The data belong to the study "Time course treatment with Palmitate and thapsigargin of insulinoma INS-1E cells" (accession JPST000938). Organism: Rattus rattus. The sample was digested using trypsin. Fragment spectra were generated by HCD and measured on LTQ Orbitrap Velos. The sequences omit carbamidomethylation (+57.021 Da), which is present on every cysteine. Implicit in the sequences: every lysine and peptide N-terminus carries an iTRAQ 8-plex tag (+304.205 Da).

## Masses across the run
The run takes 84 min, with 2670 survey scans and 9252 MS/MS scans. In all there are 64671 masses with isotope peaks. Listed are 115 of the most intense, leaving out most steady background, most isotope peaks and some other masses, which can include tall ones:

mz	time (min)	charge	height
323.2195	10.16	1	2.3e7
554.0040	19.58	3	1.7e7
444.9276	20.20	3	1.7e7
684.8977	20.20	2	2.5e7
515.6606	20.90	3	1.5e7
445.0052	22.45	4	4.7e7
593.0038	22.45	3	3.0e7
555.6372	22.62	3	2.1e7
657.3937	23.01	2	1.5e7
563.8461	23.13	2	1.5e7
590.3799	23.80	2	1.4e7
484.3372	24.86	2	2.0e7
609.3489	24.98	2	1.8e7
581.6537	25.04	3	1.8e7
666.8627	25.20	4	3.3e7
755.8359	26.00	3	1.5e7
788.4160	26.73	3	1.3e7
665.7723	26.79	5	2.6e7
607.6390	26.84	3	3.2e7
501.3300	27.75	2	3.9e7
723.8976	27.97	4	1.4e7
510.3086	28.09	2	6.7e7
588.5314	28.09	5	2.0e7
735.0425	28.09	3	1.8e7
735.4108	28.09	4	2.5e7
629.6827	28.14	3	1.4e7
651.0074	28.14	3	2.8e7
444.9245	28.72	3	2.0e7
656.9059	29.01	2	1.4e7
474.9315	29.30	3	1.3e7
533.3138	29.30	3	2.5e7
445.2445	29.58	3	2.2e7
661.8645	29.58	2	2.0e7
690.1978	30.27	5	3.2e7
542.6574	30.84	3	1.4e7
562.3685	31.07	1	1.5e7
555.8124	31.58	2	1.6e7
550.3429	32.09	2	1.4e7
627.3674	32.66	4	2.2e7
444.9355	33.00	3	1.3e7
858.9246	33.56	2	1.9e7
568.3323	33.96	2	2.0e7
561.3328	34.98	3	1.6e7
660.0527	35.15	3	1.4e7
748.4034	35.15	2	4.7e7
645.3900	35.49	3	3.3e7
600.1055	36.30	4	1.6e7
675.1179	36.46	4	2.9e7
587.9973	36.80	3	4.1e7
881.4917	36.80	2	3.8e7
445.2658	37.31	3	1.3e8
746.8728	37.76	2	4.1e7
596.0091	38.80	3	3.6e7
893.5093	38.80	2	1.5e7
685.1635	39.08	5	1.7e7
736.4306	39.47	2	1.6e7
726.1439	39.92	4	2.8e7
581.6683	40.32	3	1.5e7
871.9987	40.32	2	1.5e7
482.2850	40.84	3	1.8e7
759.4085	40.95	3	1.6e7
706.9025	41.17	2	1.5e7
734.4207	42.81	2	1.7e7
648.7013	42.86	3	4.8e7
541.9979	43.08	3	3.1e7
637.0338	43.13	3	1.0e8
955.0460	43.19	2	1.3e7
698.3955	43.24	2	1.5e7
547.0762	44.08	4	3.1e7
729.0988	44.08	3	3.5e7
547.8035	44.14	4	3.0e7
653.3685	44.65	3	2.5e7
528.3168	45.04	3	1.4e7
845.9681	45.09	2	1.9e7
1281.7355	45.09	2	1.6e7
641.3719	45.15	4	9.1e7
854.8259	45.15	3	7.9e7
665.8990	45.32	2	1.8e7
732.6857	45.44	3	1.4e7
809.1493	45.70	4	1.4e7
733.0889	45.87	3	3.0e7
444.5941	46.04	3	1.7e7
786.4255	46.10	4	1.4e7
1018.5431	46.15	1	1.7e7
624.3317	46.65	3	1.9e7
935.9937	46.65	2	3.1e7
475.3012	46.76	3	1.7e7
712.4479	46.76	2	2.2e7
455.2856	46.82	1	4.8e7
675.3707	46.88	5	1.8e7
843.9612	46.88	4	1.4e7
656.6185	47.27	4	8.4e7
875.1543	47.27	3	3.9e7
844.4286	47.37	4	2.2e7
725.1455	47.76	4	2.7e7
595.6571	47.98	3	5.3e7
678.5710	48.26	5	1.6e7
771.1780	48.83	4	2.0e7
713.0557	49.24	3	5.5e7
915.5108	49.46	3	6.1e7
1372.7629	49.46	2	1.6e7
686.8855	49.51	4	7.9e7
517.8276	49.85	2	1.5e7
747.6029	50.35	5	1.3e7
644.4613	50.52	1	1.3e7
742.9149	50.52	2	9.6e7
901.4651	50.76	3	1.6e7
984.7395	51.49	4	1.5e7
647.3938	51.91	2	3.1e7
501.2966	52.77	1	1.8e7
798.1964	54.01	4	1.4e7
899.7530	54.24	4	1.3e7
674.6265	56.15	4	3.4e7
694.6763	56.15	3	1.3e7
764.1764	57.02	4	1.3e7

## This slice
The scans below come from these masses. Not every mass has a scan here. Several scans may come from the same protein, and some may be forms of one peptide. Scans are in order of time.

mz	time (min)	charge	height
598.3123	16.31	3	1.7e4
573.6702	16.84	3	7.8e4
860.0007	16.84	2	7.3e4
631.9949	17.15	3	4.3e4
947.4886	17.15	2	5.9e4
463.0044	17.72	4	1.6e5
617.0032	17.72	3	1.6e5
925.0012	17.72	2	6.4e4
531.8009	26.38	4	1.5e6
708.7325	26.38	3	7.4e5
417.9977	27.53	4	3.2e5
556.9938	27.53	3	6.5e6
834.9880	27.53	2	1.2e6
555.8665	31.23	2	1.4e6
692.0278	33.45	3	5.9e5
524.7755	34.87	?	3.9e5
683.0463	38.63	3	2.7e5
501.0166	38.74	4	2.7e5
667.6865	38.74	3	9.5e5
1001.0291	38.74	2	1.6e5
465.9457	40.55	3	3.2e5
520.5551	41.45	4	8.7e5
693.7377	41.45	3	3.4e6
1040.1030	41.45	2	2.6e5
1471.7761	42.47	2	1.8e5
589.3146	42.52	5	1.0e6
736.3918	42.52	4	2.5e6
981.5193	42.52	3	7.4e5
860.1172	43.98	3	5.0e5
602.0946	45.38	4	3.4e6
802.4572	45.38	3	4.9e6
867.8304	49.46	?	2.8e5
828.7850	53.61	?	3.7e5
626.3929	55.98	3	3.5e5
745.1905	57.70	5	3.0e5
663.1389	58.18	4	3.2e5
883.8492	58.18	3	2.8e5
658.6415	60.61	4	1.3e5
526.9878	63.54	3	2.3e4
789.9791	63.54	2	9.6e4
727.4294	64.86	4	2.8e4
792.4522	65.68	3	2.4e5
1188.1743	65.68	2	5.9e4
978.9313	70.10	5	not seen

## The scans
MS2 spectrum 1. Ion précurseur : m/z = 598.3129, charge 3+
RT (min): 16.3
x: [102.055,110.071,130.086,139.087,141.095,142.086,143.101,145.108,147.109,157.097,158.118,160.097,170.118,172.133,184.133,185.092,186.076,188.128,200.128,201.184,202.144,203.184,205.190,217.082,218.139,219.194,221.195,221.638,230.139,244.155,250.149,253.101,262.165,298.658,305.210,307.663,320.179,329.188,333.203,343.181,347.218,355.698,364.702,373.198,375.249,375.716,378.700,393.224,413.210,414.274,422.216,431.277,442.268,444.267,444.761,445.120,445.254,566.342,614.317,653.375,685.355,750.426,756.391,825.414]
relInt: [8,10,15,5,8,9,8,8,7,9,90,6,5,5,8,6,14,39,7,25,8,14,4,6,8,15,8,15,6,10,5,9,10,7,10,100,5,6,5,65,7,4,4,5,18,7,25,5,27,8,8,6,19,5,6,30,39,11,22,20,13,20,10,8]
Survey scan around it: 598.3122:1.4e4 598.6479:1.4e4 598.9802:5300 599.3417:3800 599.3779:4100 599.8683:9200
Sequence: HGDAASEAPSKD
Certainty: 99%
Close rivals: none
Marked peaks:
Imm-E 102.055
Imm-H 110.071
internal-PS-28 157.097
internal-PS 185.092
internal-SE 217.082
b1(2+) 221.638
b2(2+) 250.149
b3-18(2+) 298.658
tag ion 305.210
b3(2+) 307.663
b4(2+) 343.181
y4(2+) 375.716
b5(2+) 378.700
b6-18(2+) 413.210
a1 414.274
b6(2+) 422.216
b1 442.268
y2 566.342
b3 614.317
y3 653.375
b4 685.355
y4 750.426
b5 756.391
b6-18 825.414

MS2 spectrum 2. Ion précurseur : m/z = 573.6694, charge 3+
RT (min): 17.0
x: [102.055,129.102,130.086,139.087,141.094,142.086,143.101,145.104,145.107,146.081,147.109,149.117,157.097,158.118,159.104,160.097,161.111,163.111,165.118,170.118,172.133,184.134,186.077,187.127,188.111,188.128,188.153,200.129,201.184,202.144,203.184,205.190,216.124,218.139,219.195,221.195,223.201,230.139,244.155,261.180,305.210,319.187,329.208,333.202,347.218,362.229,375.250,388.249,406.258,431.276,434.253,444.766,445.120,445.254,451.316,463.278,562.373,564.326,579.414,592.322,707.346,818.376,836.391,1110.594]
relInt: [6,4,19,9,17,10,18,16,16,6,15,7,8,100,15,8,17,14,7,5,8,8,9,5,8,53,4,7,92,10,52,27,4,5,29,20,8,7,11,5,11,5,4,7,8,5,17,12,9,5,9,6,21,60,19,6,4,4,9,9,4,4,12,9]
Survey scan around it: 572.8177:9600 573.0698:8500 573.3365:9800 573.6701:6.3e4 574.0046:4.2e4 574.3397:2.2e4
Sequence: TGEEDKK
Certainty: 90%
Close rivals: none
Marked peaks:
Imm-E 102.055
tag ion 305.210
b1 406.258
y1 451.316
b2 463.278
b3 592.322
b5-18 818.376
b5 836.391

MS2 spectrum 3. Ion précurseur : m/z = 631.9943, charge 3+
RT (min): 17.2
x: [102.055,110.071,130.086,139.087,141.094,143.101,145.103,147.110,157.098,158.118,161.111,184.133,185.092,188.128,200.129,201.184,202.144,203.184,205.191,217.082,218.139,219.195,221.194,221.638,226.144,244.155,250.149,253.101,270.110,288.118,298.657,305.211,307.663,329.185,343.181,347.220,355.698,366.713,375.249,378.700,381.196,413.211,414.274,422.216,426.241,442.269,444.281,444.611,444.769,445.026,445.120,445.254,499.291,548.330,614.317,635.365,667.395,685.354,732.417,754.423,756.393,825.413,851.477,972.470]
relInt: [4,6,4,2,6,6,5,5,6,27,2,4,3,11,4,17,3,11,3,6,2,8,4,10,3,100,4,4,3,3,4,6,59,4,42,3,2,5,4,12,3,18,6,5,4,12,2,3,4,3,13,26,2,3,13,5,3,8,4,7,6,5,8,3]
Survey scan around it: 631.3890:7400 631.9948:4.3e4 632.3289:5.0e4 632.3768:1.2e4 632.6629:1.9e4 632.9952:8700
Compared with scan 1, the neutral mass is about 101.04 Da heavier. Shared peaks include that scan's b2(2+), b3, b3(2+), b4, b4(2+), b5, b5(2+) and b6(2+). Shifted by that mass, divided by the ion's charge: scan 1's y2 to 667.395 (y3 here), y3 to 754.423 (y4 here), y4 to 851.477 (y5 here), y4(2+) to 426.241 (y5(2+) here).
Sequence: HGDAASEAPSKDT
Certainty: 99%
Close rivals: none
Marked peaks:
y1-18 102.055
Imm-H 110.071
internal-PS-28 157.098
internal-PS 185.092
y2-18 217.082
b1(2+) 221.638
b2(2+) 250.149
internal-ASE-18 270.110
internal-ASE 288.118
b3-18(2+) 298.657
tag ion 305.211
b3(2+) 307.663
b4(2+) 343.181
b5(2+) 378.700
b6-18(2+) 413.211
a1 414.274
b6(2+) 422.216
y5(2+) 426.241
b1 442.269
b2 499.291
internal-KD 548.330
b3 614.317
internal-SKD 635.365
y3 667.395
b4 685.354
internal-PSKD 732.417
y4 754.423
b5 756.393
b6-18 825.413
y5 851.477
b7 972.470

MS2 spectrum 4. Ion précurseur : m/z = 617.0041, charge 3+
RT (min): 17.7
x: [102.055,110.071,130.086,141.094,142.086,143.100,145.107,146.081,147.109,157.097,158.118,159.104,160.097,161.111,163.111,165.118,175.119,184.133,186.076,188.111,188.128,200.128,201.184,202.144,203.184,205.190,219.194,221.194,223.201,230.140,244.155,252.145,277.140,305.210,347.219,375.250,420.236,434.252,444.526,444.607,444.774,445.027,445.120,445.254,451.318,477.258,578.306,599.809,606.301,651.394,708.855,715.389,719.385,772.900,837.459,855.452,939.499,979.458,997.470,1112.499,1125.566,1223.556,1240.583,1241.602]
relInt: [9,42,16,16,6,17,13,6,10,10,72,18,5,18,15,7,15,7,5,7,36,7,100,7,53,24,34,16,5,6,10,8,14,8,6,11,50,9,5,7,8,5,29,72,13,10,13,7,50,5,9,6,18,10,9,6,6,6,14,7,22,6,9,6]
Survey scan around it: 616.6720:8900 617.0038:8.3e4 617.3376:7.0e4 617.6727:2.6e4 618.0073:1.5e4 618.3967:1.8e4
Sequence: DGEIHRGEAEK
Certainty: 99%
Close rivals: none
Marked peaks:
Imm-E 102.055
Imm-H 110.071
tag ion 305.210
b1 420.236
y1 451.318
b2 477.258
a3 578.306
b8(2+) 599.809
b3 606.301
y3 651.394
y10(2+) 715.389
b4 719.385
y5 837.459

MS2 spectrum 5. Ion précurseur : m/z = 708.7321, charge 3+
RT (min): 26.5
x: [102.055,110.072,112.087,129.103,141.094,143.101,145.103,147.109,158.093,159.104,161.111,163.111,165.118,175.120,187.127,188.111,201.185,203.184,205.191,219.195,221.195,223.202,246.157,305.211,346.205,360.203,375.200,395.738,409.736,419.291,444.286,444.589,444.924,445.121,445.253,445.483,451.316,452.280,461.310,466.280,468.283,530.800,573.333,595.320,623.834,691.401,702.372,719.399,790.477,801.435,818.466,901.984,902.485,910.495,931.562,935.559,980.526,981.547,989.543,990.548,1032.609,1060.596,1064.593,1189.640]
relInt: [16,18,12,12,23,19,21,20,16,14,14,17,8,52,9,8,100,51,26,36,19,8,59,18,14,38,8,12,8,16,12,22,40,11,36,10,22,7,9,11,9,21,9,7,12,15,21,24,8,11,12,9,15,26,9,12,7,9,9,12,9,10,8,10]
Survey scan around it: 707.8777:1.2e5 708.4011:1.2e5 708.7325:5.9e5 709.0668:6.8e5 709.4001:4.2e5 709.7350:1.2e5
Sequence: REEVLEEGAKEAR
Certainty: 99%
Close rivals: none
Marked peaks:
Imm-E 102.055
Imm-R-17 112.087
y1-17 158.093
y1 175.120
y2 246.157
tag ion 305.211
b3(2+) 360.203
y3 375.200
y4-17(2+) 395.738
b4(2+) 409.736
b1 461.310
b5(2+) 466.280
y6(2+) 468.283
b6(2+) 530.800
b2-17 573.333
b7(2+) 595.320
b8(2+) 623.834
a3 691.401
b3-17 702.372
b3 719.399
y4-17 790.477
b4-17 801.435
b4 818.466
y6 935.559
a6 1032.609
b6 1060.596
y7 1064.593
b7 1189.640

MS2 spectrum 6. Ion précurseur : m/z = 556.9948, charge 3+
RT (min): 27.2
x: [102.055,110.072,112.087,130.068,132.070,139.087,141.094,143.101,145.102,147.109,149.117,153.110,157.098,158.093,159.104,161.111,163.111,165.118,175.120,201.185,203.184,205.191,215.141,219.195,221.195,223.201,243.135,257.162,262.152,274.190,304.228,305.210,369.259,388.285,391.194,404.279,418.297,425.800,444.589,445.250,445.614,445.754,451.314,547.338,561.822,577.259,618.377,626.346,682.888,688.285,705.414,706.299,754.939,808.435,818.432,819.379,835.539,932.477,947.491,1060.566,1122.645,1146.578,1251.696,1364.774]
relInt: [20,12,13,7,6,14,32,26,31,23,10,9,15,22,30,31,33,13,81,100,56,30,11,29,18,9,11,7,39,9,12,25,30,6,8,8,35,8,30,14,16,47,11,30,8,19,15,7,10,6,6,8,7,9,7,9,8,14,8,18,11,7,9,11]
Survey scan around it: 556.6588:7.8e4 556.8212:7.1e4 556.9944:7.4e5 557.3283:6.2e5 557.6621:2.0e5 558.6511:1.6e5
Sequence: LEASEEKVR
Certainty: 99%
Close rivals: none
Marked peaks:
Imm-E 102.055
Imm-R-17 112.087
y1-17 158.093
y1 175.120
y2-17 257.162
y2 274.190
tag ion 305.210
b1 418.297
b2 547.338
y7(2+) 561.822
b3 618.377
y8(2+) 626.346
b4 705.414
y4 835.539
y7 1122.645
y8 1251.696

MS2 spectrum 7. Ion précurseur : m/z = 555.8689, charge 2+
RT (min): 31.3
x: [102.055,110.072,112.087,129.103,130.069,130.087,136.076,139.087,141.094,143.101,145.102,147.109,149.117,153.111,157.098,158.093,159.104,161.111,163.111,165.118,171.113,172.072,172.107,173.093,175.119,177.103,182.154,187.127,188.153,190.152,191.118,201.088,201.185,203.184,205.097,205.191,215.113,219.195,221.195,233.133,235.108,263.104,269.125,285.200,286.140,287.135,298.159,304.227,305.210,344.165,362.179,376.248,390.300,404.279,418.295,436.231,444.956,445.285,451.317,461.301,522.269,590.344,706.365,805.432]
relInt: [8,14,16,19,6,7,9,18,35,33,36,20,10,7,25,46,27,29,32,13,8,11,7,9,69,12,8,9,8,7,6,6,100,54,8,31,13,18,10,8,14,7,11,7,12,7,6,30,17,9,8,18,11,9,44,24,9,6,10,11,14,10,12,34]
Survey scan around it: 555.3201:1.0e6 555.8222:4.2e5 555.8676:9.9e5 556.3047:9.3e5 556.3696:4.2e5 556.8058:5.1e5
Sequence: unidentified

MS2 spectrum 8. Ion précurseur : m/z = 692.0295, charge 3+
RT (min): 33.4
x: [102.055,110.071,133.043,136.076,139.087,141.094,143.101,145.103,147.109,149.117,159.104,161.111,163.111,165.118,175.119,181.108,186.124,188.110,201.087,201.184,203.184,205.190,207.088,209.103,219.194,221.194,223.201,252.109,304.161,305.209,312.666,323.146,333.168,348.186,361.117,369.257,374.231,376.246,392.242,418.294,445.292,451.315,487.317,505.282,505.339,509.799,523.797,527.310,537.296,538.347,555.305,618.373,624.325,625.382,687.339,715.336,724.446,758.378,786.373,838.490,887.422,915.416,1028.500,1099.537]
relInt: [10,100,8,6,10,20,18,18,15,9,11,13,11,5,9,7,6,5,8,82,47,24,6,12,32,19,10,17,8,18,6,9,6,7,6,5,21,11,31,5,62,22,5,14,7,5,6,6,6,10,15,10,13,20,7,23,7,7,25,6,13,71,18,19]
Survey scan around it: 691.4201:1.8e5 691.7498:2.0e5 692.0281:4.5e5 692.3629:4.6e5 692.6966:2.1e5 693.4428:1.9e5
Sequence: SYCAEIAHNVSSK
Certainty: 99%
Close rivals: none
Marked peaks:
Imm-E 102.055
Imm-H 110.071
Imm-C(cam) 133.043
Imm-Y 136.076
tag ion 305.209
internal-AHN 323.146
internal-CAE 361.117
b1 392.242
y1 451.315
y7(2+) 523.797
a2 527.310
b2-18 537.296
y2 538.347
b2 555.305
y3 625.382
a3 687.339
b3 715.336
y4 724.446
a4 758.378
b4 786.373
y5 838.490
a5 887.422
b5 915.416
b6 1028.500
b7 1099.537

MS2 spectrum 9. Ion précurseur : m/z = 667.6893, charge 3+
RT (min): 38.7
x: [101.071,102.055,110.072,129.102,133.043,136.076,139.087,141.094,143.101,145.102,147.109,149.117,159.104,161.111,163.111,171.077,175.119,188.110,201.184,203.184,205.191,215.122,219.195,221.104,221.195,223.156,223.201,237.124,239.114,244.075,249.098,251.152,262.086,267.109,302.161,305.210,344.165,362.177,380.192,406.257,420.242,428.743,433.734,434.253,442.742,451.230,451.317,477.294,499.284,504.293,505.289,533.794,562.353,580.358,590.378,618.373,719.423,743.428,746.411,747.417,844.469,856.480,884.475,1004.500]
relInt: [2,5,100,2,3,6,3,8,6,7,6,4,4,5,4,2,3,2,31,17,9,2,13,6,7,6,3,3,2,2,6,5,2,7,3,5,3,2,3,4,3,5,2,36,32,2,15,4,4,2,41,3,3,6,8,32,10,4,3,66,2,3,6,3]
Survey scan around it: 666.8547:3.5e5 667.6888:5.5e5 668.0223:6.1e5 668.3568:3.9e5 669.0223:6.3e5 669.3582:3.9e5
Sequence: EALEHLCTYEK
Certainty: 99%
Close rivals: none
Marked peaks:
Imm-E 102.055
Imm-H 110.072
Imm-C(cam) 133.043
Imm-Y 136.076
internal-HL-28 223.156
internal-EH-28 239.114
internal-CT-18 244.075
internal-EH-18 249.098
internal-HL 251.152
internal-CT 262.086
internal-EH 267.109
tag ion 305.210
internal-LEH-18 362.177
internal-LEH 380.192
a1 406.257
b5-18(2+) 433.734
b1 434.253
b5(2+) 442.742
internal-ALEH 451.230
y1 451.317
a2 477.294
b6(2+) 499.284
b2 505.289
y2-18 562.353
y2 580.358
a3 590.378
b3 618.373
a4 719.423
y3 743.428
b4 747.417
y4 844.469
a5 856.480
b5 884.475
y5 1004.500

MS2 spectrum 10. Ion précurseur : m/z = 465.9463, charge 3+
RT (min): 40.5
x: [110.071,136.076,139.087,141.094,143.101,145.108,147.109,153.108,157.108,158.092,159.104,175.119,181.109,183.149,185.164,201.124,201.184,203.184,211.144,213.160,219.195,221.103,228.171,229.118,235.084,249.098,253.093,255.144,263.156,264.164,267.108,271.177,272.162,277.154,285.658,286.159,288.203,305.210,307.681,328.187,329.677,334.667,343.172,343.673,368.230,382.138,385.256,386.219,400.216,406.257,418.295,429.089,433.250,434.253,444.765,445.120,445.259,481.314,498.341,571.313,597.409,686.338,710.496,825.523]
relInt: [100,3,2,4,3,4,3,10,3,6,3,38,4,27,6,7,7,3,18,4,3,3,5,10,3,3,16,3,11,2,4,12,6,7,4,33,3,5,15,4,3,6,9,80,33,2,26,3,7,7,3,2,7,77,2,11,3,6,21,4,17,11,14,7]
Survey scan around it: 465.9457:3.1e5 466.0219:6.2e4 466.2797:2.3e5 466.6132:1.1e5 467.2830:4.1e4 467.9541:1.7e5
Sequence: EHDLVLPIR
Certainty: 99%
Close rivals: none
Marked peaks:
Imm-H 110.071
y1-18 157.108
y1-17 158.092
y1 175.119
internal-LP-28 183.149
internal-LV-28 185.164
internal-DL-28 201.124
internal-LP 211.144
internal-LV 213.160
internal-DL 229.118
internal-HD 253.093
y2-17 271.177
b2-18(2+) 277.154
b2(2+) 286.159
y2 288.203
tag ion 305.210
internal-DLV 328.187
b3-18(2+) 334.667
b3(2+) 343.673
y3-17 368.230
y3 385.256
b4(2+) 400.216
a1 406.257
b1 434.253
y4-17 481.314
y4 498.341
b2 571.313
y5 597.409
b3 686.338
y6 710.496
y7 825.523

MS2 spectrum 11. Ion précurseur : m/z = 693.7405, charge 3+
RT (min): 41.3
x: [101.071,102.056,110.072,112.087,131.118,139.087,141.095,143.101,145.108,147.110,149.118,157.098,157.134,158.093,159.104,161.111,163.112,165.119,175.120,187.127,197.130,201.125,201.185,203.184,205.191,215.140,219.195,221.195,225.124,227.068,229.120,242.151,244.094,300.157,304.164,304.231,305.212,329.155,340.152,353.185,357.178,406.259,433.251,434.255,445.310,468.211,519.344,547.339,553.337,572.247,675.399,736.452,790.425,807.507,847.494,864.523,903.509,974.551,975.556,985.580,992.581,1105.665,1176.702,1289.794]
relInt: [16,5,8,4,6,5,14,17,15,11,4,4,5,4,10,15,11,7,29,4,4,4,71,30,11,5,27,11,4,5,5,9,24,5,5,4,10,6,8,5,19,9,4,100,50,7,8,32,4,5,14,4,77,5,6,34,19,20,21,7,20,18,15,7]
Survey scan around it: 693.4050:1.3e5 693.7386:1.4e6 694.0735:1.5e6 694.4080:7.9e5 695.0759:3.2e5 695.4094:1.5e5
Sequence: ELQDLALQGAKER
Certainty: 99%
Close rivals: none
Marked peaks:
Imm-Q 101.071
Imm-E 102.056
Imm-R-17 112.087
y1-17 158.093
y1 175.120
internal-DL-28 201.125
internal-DL 229.120
internal-LQ 242.151
internal-QD 244.094
internal-DLA 300.157
y2 304.164
tag ion 305.212
internal-LQD 357.178
a1 406.259
b1 434.255
a2 519.344
b2 547.339
y7(2+) 553.337
b3 675.399
b4 790.425
y4 807.507
y5-17 847.494
y5 864.523
b5 903.509
b6 974.551
y6-17 975.556
y6 992.581
y7 1105.665
y8 1176.702
y9 1289.794

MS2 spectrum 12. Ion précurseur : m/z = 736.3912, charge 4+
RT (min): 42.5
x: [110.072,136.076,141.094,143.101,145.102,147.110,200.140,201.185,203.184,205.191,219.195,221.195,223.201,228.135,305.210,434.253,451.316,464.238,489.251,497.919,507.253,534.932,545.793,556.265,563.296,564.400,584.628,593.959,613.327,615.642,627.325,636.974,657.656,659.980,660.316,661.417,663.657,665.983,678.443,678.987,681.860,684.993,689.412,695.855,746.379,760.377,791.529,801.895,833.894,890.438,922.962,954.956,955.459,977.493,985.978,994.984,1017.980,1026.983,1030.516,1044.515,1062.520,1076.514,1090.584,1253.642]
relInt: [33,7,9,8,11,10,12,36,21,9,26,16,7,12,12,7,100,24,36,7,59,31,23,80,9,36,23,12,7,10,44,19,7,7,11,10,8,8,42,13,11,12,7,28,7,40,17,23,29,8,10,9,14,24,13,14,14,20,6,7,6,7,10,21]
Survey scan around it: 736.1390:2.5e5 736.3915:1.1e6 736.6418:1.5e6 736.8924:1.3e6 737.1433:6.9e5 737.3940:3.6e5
Sequence: TREGNDLYHEM(+15.99)IESGVINLK
Certainty: 99%
Close rivals: none
Marked peaks:
Imm-H 110.072
Imm-Y 136.076
internal-IN-28 200.140
internal-IN 228.135
tag ion 305.210
y1 451.316
b9(3+) 464.238
b6(2+) 489.251
b10(3+) 507.253
b7(2+) 545.793
b11(3+) 556.265
y2 564.400
b12(3+) 593.959
b8(2+) 627.325
b13(3+) 636.974
y3-17 661.417
b14(3+) 665.983
y3 678.443
b15(3+) 684.993
b9(2+) 695.855
b10(2+) 760.377
y4 791.529
b11(2+) 833.894
b12(2+) 890.438
b13(2+) 954.956
b13(2+) 13C 955.459
b6 977.493
b15-18(2+) 1017.980
b15(2+) 1026.983
b16(2+) 1076.514
b7 1090.584
b8 1253.642

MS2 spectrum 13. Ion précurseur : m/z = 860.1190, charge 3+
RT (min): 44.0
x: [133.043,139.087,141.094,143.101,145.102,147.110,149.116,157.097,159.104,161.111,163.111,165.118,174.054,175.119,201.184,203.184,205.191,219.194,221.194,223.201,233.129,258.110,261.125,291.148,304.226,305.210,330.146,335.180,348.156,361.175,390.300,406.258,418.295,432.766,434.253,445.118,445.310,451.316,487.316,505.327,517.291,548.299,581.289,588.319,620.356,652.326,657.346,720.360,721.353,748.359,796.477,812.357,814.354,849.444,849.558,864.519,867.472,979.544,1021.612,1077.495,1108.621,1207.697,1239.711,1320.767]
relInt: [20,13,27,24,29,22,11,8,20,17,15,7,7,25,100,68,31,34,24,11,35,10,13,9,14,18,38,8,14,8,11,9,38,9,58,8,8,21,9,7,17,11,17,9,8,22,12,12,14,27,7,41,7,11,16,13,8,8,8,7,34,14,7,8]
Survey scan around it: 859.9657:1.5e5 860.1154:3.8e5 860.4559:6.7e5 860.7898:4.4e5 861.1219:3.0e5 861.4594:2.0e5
Sequence: EM(+15.99)ACPYSVLVSGDIKER
Certainty: 99%
Close rivals: none
Marked peaks:
Imm-C(cam) 133.043
y1 175.119
tag ion 305.210
internal-PYS-18 330.146
internal-PYS 348.156
a1 406.258
b1 434.253
b2-64 517.291
b2 581.289
b3 652.326
b4-64 748.359
b4 812.357
y4 849.558
y6 1021.612
y7 1108.621
y8 1207.697
y9 1320.767

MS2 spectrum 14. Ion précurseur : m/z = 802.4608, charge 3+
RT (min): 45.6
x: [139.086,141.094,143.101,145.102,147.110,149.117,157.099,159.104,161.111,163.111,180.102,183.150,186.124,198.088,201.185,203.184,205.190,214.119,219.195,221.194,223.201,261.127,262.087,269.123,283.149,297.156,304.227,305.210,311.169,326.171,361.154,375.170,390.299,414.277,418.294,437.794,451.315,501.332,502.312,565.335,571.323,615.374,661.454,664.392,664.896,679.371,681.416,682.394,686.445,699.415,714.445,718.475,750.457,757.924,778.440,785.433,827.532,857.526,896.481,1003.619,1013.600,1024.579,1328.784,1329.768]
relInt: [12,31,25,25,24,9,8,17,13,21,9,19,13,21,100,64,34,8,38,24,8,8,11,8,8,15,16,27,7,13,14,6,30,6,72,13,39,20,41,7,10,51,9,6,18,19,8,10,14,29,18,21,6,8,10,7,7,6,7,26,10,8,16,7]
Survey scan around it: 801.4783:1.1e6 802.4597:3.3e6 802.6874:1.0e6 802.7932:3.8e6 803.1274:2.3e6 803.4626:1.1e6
Sequence: IM(+15.99)NVIGEPIDERGPIK
Certainty: 99%
Close rivals: none
Marked peaks:
tag ion 305.210
internal-PID 326.171
internal-M(+15.99)NV 361.154
a1 390.299
b1 418.294
y5(2+) 437.794
y1 451.315
b2-64 501.332
y6(2+) 502.312
b2 565.335
b3-64 615.374
y3 661.454
y9(2+) 664.896
b3 679.371
b4-64 714.445
y4 718.475
a4 750.457
y11(2+) 757.924
b4 778.440
b5-64 827.532
y6 1003.619
b7-64 1013.600
y9 1328.784
y9 13C 1329.768

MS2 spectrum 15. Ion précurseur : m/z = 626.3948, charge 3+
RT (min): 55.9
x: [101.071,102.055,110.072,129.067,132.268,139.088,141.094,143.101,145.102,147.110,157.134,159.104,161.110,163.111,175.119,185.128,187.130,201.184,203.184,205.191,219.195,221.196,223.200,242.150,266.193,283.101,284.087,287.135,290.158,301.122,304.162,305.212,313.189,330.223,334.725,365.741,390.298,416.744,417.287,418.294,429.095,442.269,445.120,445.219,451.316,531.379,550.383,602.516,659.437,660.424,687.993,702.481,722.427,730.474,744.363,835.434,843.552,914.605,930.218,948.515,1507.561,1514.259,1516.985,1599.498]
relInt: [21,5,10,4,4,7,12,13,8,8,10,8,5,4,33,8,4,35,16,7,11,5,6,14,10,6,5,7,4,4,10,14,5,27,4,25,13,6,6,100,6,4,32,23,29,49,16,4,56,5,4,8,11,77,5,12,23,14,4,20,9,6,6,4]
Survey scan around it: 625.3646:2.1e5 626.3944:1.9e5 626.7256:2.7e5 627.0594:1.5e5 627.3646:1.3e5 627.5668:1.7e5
Sequence: LIQALALQGDVK
Certainty: 99%
Close rivals: none
Marked peaks:
Imm-Q 101.071
internal-AL-28 157.134
internal-AL 185.128
internal-IQ 242.150
tag ion 305.212
internal-IQA 313.189
a1 390.298
y5-18(2+) 416.744
b1 418.294
y1 451.316
b2 531.379
y2 550.383
b3 659.437
a4 702.481
y4 722.427
b4 730.474
b5 843.552
b6 914.605

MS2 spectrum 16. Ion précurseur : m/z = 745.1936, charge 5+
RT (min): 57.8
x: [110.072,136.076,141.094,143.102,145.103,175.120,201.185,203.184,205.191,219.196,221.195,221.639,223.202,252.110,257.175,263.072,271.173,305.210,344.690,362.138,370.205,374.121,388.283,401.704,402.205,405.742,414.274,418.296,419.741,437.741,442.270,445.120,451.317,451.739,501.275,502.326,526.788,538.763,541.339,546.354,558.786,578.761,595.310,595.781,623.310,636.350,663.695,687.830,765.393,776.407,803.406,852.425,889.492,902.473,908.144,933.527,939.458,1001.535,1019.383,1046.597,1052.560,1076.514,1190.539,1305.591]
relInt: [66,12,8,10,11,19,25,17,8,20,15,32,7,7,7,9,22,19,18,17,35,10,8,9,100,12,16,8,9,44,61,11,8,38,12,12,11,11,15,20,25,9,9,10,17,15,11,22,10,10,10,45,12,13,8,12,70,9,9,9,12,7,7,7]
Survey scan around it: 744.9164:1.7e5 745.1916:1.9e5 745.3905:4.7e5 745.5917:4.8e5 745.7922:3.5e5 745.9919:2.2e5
Sequence: HVM(+15.99)DVVDEELSKLALLDNHSSEFNVTR
Certainty: 99%
Close rivals: none
Marked peaks:
Imm-H 110.072
y1 175.120
b1(2+) 221.639
internal-NH 252.110
internal-M(+15.99)D 263.072
b2(2+) 271.173
tag ion 305.210
b3(2+) 344.690
internal-VM(+15.99)D 362.138
internal-DEE 374.121
b4(2+) 402.205
a1 414.274
b1 442.270
b5(2+) 451.739
b6(2+) 501.275
y9(2+) 538.763
b2 541.339
b7(2+) 558.786
y10(2+) 595.781
b8(2+) 623.310
y5 636.350
b9(2+) 687.830
y6 765.393
b4 803.406
y7 852.425
b5 902.473
y8 939.458
b6 1001.535
b7-64 1052.560
y9 1076.514
y10 1190.539
y11 1305.591

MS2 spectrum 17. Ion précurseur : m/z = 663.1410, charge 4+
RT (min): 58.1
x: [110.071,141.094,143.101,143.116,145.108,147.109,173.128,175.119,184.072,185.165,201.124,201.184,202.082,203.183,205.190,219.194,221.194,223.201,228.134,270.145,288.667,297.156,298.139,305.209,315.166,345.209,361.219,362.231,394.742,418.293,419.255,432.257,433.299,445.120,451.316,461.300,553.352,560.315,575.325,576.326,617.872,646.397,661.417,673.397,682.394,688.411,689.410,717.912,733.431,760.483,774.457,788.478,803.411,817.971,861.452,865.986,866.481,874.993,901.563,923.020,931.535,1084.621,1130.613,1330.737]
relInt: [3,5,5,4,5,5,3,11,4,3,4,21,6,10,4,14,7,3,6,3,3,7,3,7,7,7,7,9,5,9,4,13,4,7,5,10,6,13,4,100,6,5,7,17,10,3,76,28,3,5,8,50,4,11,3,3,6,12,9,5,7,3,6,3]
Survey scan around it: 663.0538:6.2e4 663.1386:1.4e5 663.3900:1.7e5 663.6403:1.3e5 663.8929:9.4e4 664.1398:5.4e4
Sequence: GVDLVLNSLAEEKLQASVR
Certainty: 99%
Close rivals: none
Marked peaks:
internal-SL-28 173.128
y1 175.119
internal-NS-18 184.072
internal-SL 201.124
internal-NS 202.082
internal-LN 228.134
internal-LNS-18 297.156
tag ion 305.209
internal-LNS 315.166
y3 361.219
b1 362.231
y4 432.257
b2 461.300
y7(2+) 553.352
y5 560.315
b3 576.326
y8(2+) 617.872
a4 661.417
y6 673.397
y9(2+) 682.394
b4 689.410
y10(2+) 717.912
a5 760.483
y11(2+) 774.457
b5 788.478
y12(2+) 817.971
y13-18(2+) 865.986
y13-17(2+) 866.481
y13(2+) 874.993
b6 901.563
y14-17(2+) 923.020
y14(2+) 931.535
b8-18 1084.621

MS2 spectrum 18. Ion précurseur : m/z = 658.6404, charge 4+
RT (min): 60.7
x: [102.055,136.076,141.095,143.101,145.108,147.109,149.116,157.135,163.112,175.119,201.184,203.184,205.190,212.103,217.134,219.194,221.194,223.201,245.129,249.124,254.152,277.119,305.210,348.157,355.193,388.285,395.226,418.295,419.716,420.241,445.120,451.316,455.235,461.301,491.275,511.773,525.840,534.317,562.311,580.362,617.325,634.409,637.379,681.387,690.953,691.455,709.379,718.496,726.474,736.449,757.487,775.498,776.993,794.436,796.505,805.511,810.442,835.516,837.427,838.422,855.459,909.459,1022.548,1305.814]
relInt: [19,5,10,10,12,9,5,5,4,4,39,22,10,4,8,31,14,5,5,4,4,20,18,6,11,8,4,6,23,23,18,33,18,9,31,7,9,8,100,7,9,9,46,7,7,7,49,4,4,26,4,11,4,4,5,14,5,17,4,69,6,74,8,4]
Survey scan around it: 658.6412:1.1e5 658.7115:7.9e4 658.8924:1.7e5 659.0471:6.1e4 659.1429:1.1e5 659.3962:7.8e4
Sequence: DAAFEALGTALKVVGEK
Certainty: 99%
Close rivals: none
Marked peaks:
Imm-E 102.055
internal-FE-28 249.124
internal-FE 277.119
tag ion 305.210
internal-AFE 348.157
b1 420.241
y1 451.316
b2 491.275
a3 534.317
b3 562.311
y2 580.362
y6(2+) 634.409
y3 637.379
a4 681.387
y7(2+) 690.953
y7(2+) 13C 691.455
b4 709.379
y8(2+) 726.474
y4 736.449
y9(2+) 776.993
y10-18(2+) 796.505
y10(2+) 805.511
y5 835.516
b5 838.422
b6 909.459
b7 1022.548

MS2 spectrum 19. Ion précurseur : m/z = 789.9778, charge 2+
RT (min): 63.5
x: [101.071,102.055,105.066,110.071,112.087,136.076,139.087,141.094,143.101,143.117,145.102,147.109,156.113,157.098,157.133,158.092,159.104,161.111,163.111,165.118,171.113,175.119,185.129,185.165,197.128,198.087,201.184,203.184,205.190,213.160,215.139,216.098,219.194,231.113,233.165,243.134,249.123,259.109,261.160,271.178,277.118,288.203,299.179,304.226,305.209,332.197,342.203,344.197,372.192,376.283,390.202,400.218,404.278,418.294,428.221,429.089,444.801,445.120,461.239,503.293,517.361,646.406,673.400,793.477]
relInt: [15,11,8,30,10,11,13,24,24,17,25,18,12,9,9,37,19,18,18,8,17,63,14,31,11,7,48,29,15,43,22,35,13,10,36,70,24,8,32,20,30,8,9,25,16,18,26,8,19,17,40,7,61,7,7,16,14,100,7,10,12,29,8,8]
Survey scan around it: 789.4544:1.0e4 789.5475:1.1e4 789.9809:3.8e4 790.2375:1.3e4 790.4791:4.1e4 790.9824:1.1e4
Sequence: VLEFIAVSQLR
Certainty: 99%
Close rivals: none
Marked peaks:
Imm-Q 101.071
Imm-E 102.055
Imm-R-17 112.087
y1-17 158.092
y1 175.119
y2-17 271.178
y2 288.203
tag ion 305.209
a1 376.283
b1 404.278
y4 503.293
b2 517.361
b3 646.406
y6 673.400
b4 793.477

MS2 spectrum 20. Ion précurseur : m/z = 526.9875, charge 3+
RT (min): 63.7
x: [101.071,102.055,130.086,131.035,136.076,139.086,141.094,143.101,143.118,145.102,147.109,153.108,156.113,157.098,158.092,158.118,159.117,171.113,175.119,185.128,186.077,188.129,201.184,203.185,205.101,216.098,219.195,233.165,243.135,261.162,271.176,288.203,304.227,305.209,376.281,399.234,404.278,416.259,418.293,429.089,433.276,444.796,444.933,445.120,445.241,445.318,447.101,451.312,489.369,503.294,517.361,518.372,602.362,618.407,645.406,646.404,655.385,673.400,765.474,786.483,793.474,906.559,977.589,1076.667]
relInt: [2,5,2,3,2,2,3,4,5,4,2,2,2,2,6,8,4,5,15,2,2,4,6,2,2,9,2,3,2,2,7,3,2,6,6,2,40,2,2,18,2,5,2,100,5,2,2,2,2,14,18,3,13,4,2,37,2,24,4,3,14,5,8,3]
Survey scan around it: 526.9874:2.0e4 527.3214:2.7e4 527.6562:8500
The same neutral mass as scan 19, in a different charge state and at about the same time. Recurring here: that scan's b1, b2, b3, b4, y1, y2, y4 and y6.
Sequence: VLEFIAVSQLR
Certainty: 99%
Close rivals: none
Marked peaks:
Imm-Q 101.071
Imm-E 102.055
internal-AV-28 143.118
y1-17 158.092
internal-AV 171.113
y1 175.119
internal-IA 185.128
internal-SQ 216.098
internal-FI-28 233.165
internal-LE 243.135
internal-FI 261.162
y2-17 271.176
y2 288.203
tag ion 305.209
a1 376.281
y3-17 399.234
b1 404.278
y3 416.259
a2 489.369
y4 503.294
b2 517.361
b2 13C 518.372
y5 602.362
a3 618.407
b3 646.404
y6-18 655.385
y6 673.400
a4 765.474
y7 786.483
b4 793.474
b5 906.559
b6 977.589
b7 1076.667

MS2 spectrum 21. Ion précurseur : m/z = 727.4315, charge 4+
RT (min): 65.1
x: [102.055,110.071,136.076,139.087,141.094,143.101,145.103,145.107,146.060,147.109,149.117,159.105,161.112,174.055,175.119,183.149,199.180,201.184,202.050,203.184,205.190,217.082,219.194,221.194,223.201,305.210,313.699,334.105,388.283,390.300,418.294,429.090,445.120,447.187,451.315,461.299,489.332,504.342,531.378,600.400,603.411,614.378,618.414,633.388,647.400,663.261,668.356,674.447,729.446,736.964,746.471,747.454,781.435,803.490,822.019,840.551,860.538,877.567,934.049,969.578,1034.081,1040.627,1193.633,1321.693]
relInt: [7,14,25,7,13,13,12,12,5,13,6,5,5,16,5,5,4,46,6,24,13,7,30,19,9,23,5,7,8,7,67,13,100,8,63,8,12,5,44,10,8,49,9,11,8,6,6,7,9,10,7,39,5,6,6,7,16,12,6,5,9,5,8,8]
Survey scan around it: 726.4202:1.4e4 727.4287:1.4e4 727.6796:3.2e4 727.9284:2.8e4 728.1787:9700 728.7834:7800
Sequence: LISELW(+31.99)DAGIKAELLYK
Certainty: 85%
Close rivals: none
Marked peaks:
Imm-E 102.055
Imm-Y 136.076
internal-SE 217.082
tag ion 305.210
internal-W(+31.99)D 334.105
a1 390.300
b1 418.294
internal-LW(+31.99)D 447.187
y1 451.315
internal-KA 504.342
b2 531.378
b3-18 600.400
internal-GIK 603.411
y2 614.378
b3 618.414
internal-KAE 633.388
internal-AGIK 674.447
b4-18 729.446
y7(2+) 736.964
internal-IKAE 746.471
b4 747.454
y9(2+) 822.019
y4 840.551
b5 860.538
b11(2+) 934.049
y5 969.578
b13(2+) 1034.081
y6 1040.627
b7 1193.633
b9 1321.693

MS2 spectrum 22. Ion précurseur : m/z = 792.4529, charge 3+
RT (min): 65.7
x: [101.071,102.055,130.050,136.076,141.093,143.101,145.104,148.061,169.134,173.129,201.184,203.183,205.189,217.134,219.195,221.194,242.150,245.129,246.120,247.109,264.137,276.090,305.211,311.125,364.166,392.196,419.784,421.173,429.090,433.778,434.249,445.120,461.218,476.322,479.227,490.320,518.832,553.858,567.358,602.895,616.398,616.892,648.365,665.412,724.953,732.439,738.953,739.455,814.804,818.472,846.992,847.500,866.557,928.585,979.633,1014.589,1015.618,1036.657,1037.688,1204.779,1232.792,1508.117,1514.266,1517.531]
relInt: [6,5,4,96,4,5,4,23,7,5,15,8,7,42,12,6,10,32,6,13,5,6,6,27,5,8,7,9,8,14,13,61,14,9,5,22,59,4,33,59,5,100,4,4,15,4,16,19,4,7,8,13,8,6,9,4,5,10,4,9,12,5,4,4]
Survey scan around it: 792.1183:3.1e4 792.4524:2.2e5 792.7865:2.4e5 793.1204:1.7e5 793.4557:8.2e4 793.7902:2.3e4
Sequence: EKLGPVPFFSLLQYE
Certainty: 99%
Close rivals: none
Marked peaks:
Imm-Q 101.071
Imm-E 102.055
y1-18 130.050
Imm-Y 136.076
y1 148.061
internal-PF-28 217.134
internal-LQ 242.150
internal-PF 245.129
tag ion 305.211
y2 311.125
internal-PFF 392.196
y3-18 421.173
b2(2+) 433.778
b1 434.249
internal-PFFS 479.227
b3(2+) 490.320
b4(2+) 518.832
b5(2+) 567.358
b6(2+) 616.892
b7(2+) 665.412
b8(2+) 738.953
b8(2+) 13C 739.455
b10-18(2+) 846.992
b10-17(2+) 847.500
b2 866.557
b3 979.633
b4 1036.657
a6 1204.779
b6 1232.792

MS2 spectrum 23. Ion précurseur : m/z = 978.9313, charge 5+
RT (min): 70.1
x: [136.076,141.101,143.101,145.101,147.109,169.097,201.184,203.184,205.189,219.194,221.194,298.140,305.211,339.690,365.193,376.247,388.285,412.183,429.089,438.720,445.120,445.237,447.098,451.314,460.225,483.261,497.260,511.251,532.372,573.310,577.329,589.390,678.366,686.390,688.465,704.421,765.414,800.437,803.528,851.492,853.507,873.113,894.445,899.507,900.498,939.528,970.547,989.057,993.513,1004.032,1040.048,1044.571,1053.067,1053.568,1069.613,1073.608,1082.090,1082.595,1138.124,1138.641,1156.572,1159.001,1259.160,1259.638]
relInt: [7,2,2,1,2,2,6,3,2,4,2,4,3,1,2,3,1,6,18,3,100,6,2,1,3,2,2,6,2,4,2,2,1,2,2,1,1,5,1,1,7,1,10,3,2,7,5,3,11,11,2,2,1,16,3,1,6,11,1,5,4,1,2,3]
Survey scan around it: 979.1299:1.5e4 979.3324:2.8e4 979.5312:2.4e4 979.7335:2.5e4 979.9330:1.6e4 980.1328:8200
Sequence: unidentified

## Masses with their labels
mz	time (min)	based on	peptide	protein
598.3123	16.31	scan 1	HGDAASEAPSKD	Chga
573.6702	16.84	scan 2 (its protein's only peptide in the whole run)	TGEEDKK	C1h11orf58 (rests on one peptide)
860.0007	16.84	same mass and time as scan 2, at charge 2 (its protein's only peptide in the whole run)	TGEEDKK	C1h11orf58 (rests on one peptide)
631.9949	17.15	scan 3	HGDAASEAPSKDT	Chga
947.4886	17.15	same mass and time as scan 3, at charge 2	HGDAASEAPSKDT	Chga
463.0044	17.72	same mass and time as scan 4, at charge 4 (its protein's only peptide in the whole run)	DGEIHRGEAEK	Mbp (rests on one peptide)
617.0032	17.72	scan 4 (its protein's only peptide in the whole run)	DGEIHRGEAEK	Mbp (rests on one peptide)
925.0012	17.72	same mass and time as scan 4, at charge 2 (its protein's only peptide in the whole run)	DGEIHRGEAEK	Mbp (rests on one peptide)
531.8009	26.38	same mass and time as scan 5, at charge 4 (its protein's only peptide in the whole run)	REEVLEEGAKEAR	Map1a (rests on one peptide)
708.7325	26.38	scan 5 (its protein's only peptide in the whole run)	REEVLEEGAKEAR	Map1a (rests on one peptide)
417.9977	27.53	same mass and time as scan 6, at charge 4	LEASEEKVR	Hars1
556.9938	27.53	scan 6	LEASEEKVR	Hars1
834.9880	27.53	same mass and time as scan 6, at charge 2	LEASEEKVR	Hars1
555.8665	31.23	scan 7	unassigned	-
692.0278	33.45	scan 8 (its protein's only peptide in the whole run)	SYCAEIAHNVSSK	Rpl32 (rests on one peptide)
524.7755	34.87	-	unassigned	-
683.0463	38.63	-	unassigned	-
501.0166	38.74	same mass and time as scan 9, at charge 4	EALEHLCTYEK	Naa15
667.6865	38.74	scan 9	EALEHLCTYEK	Naa15
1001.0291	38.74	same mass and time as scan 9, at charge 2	EALEHLCTYEK	Naa15
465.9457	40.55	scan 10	EHDLVLPIR	Fasn
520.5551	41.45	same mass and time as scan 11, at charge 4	ELQDLALQGAKER	Chga
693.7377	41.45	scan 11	ELQDLALQGAKER	Chga
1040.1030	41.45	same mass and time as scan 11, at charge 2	ELQDLALQGAKER	Chga
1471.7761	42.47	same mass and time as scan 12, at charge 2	TREGNDLYHEM(+15.99)IESGVINLK	Atp5f1b
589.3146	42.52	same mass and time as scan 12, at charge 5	TREGNDLYHEM(+15.99)IESGVINLK	Atp5f1b
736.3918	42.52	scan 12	TREGNDLYHEM(+15.99)IESGVINLK	Atp5f1b
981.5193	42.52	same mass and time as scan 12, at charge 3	TREGNDLYHEM(+15.99)IESGVINLK	Atp5f1b
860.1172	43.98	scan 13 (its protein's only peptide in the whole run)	EM(+15.99)ACPYSVLVSGDIKER	Fam98b (rests on one peptide)
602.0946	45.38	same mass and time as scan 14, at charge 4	IM(+15.99)NVIGEPIDERGPIK	Atp5f1b
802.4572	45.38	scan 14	IM(+15.99)NVIGEPIDERGPIK	Atp5f1b
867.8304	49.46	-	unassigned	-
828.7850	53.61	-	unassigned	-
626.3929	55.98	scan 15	LIQALALQGDVK	Lrpprc
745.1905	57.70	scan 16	HVM(+15.99)DVVDEELSKLALLDNHSSEFNVTR	Lonp1
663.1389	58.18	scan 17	GVDLVLNSLAEEKLQASVR	Fasn
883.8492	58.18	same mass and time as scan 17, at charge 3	GVDLVLNSLAEEKLQASVR	Fasn
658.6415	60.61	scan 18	DAAFEALGTALKVVGEK	Ckap5
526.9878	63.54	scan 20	VLEFIAVSQLR	Lonp1
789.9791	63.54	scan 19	VLEFIAVSQLR	Lonp1
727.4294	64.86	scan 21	LISELW(+31.99)DAGIKAELLYK	Hars1
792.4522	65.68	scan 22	EKLGPVPFFSLLQYE	Aprt
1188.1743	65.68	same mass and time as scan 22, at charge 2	EKLGPVPFFSLLQYE	Aprt
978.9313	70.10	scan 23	unassigned	-

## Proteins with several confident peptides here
- Scans 1, 3 and 11: 3 peptides of Chromogranin-A (Chga, P10354, Rattus norvegicus). These scans cover residues 78-90 and 132-144 of its 466 residues.
- Scans 6 and 21: 2 peptides of Histidine--tRNA ligase, cytoplasmic (Hars1, Q4QQV4, Rattus norvegicus). These scans cover residues 397-405 and 427-443 of its 508 residues.
- Scans 10 and 17: 2 peptides of Fatty acid synthase (Fasn, P12785, Rattus norvegicus). These scans cover residues 1734-1752 and 2164-2172 of its 2505 residues.
- Scans 12 and 14: 2 peptides of ATP synthase F(1) complex catalytic subunit beta, mitochondrial (Atp5f1b, P10719, Rattus norvegicus). These scans cover residues 144-159 and 240-259 of its 529 residues.
- Scans 16, 19 and 20: 2 peptides of Lon protease homolog, mitochondrial (Lonp1, Q924S5, Rattus norvegicus). These scans cover residues 423-449 and 491-501 of its 950 residues.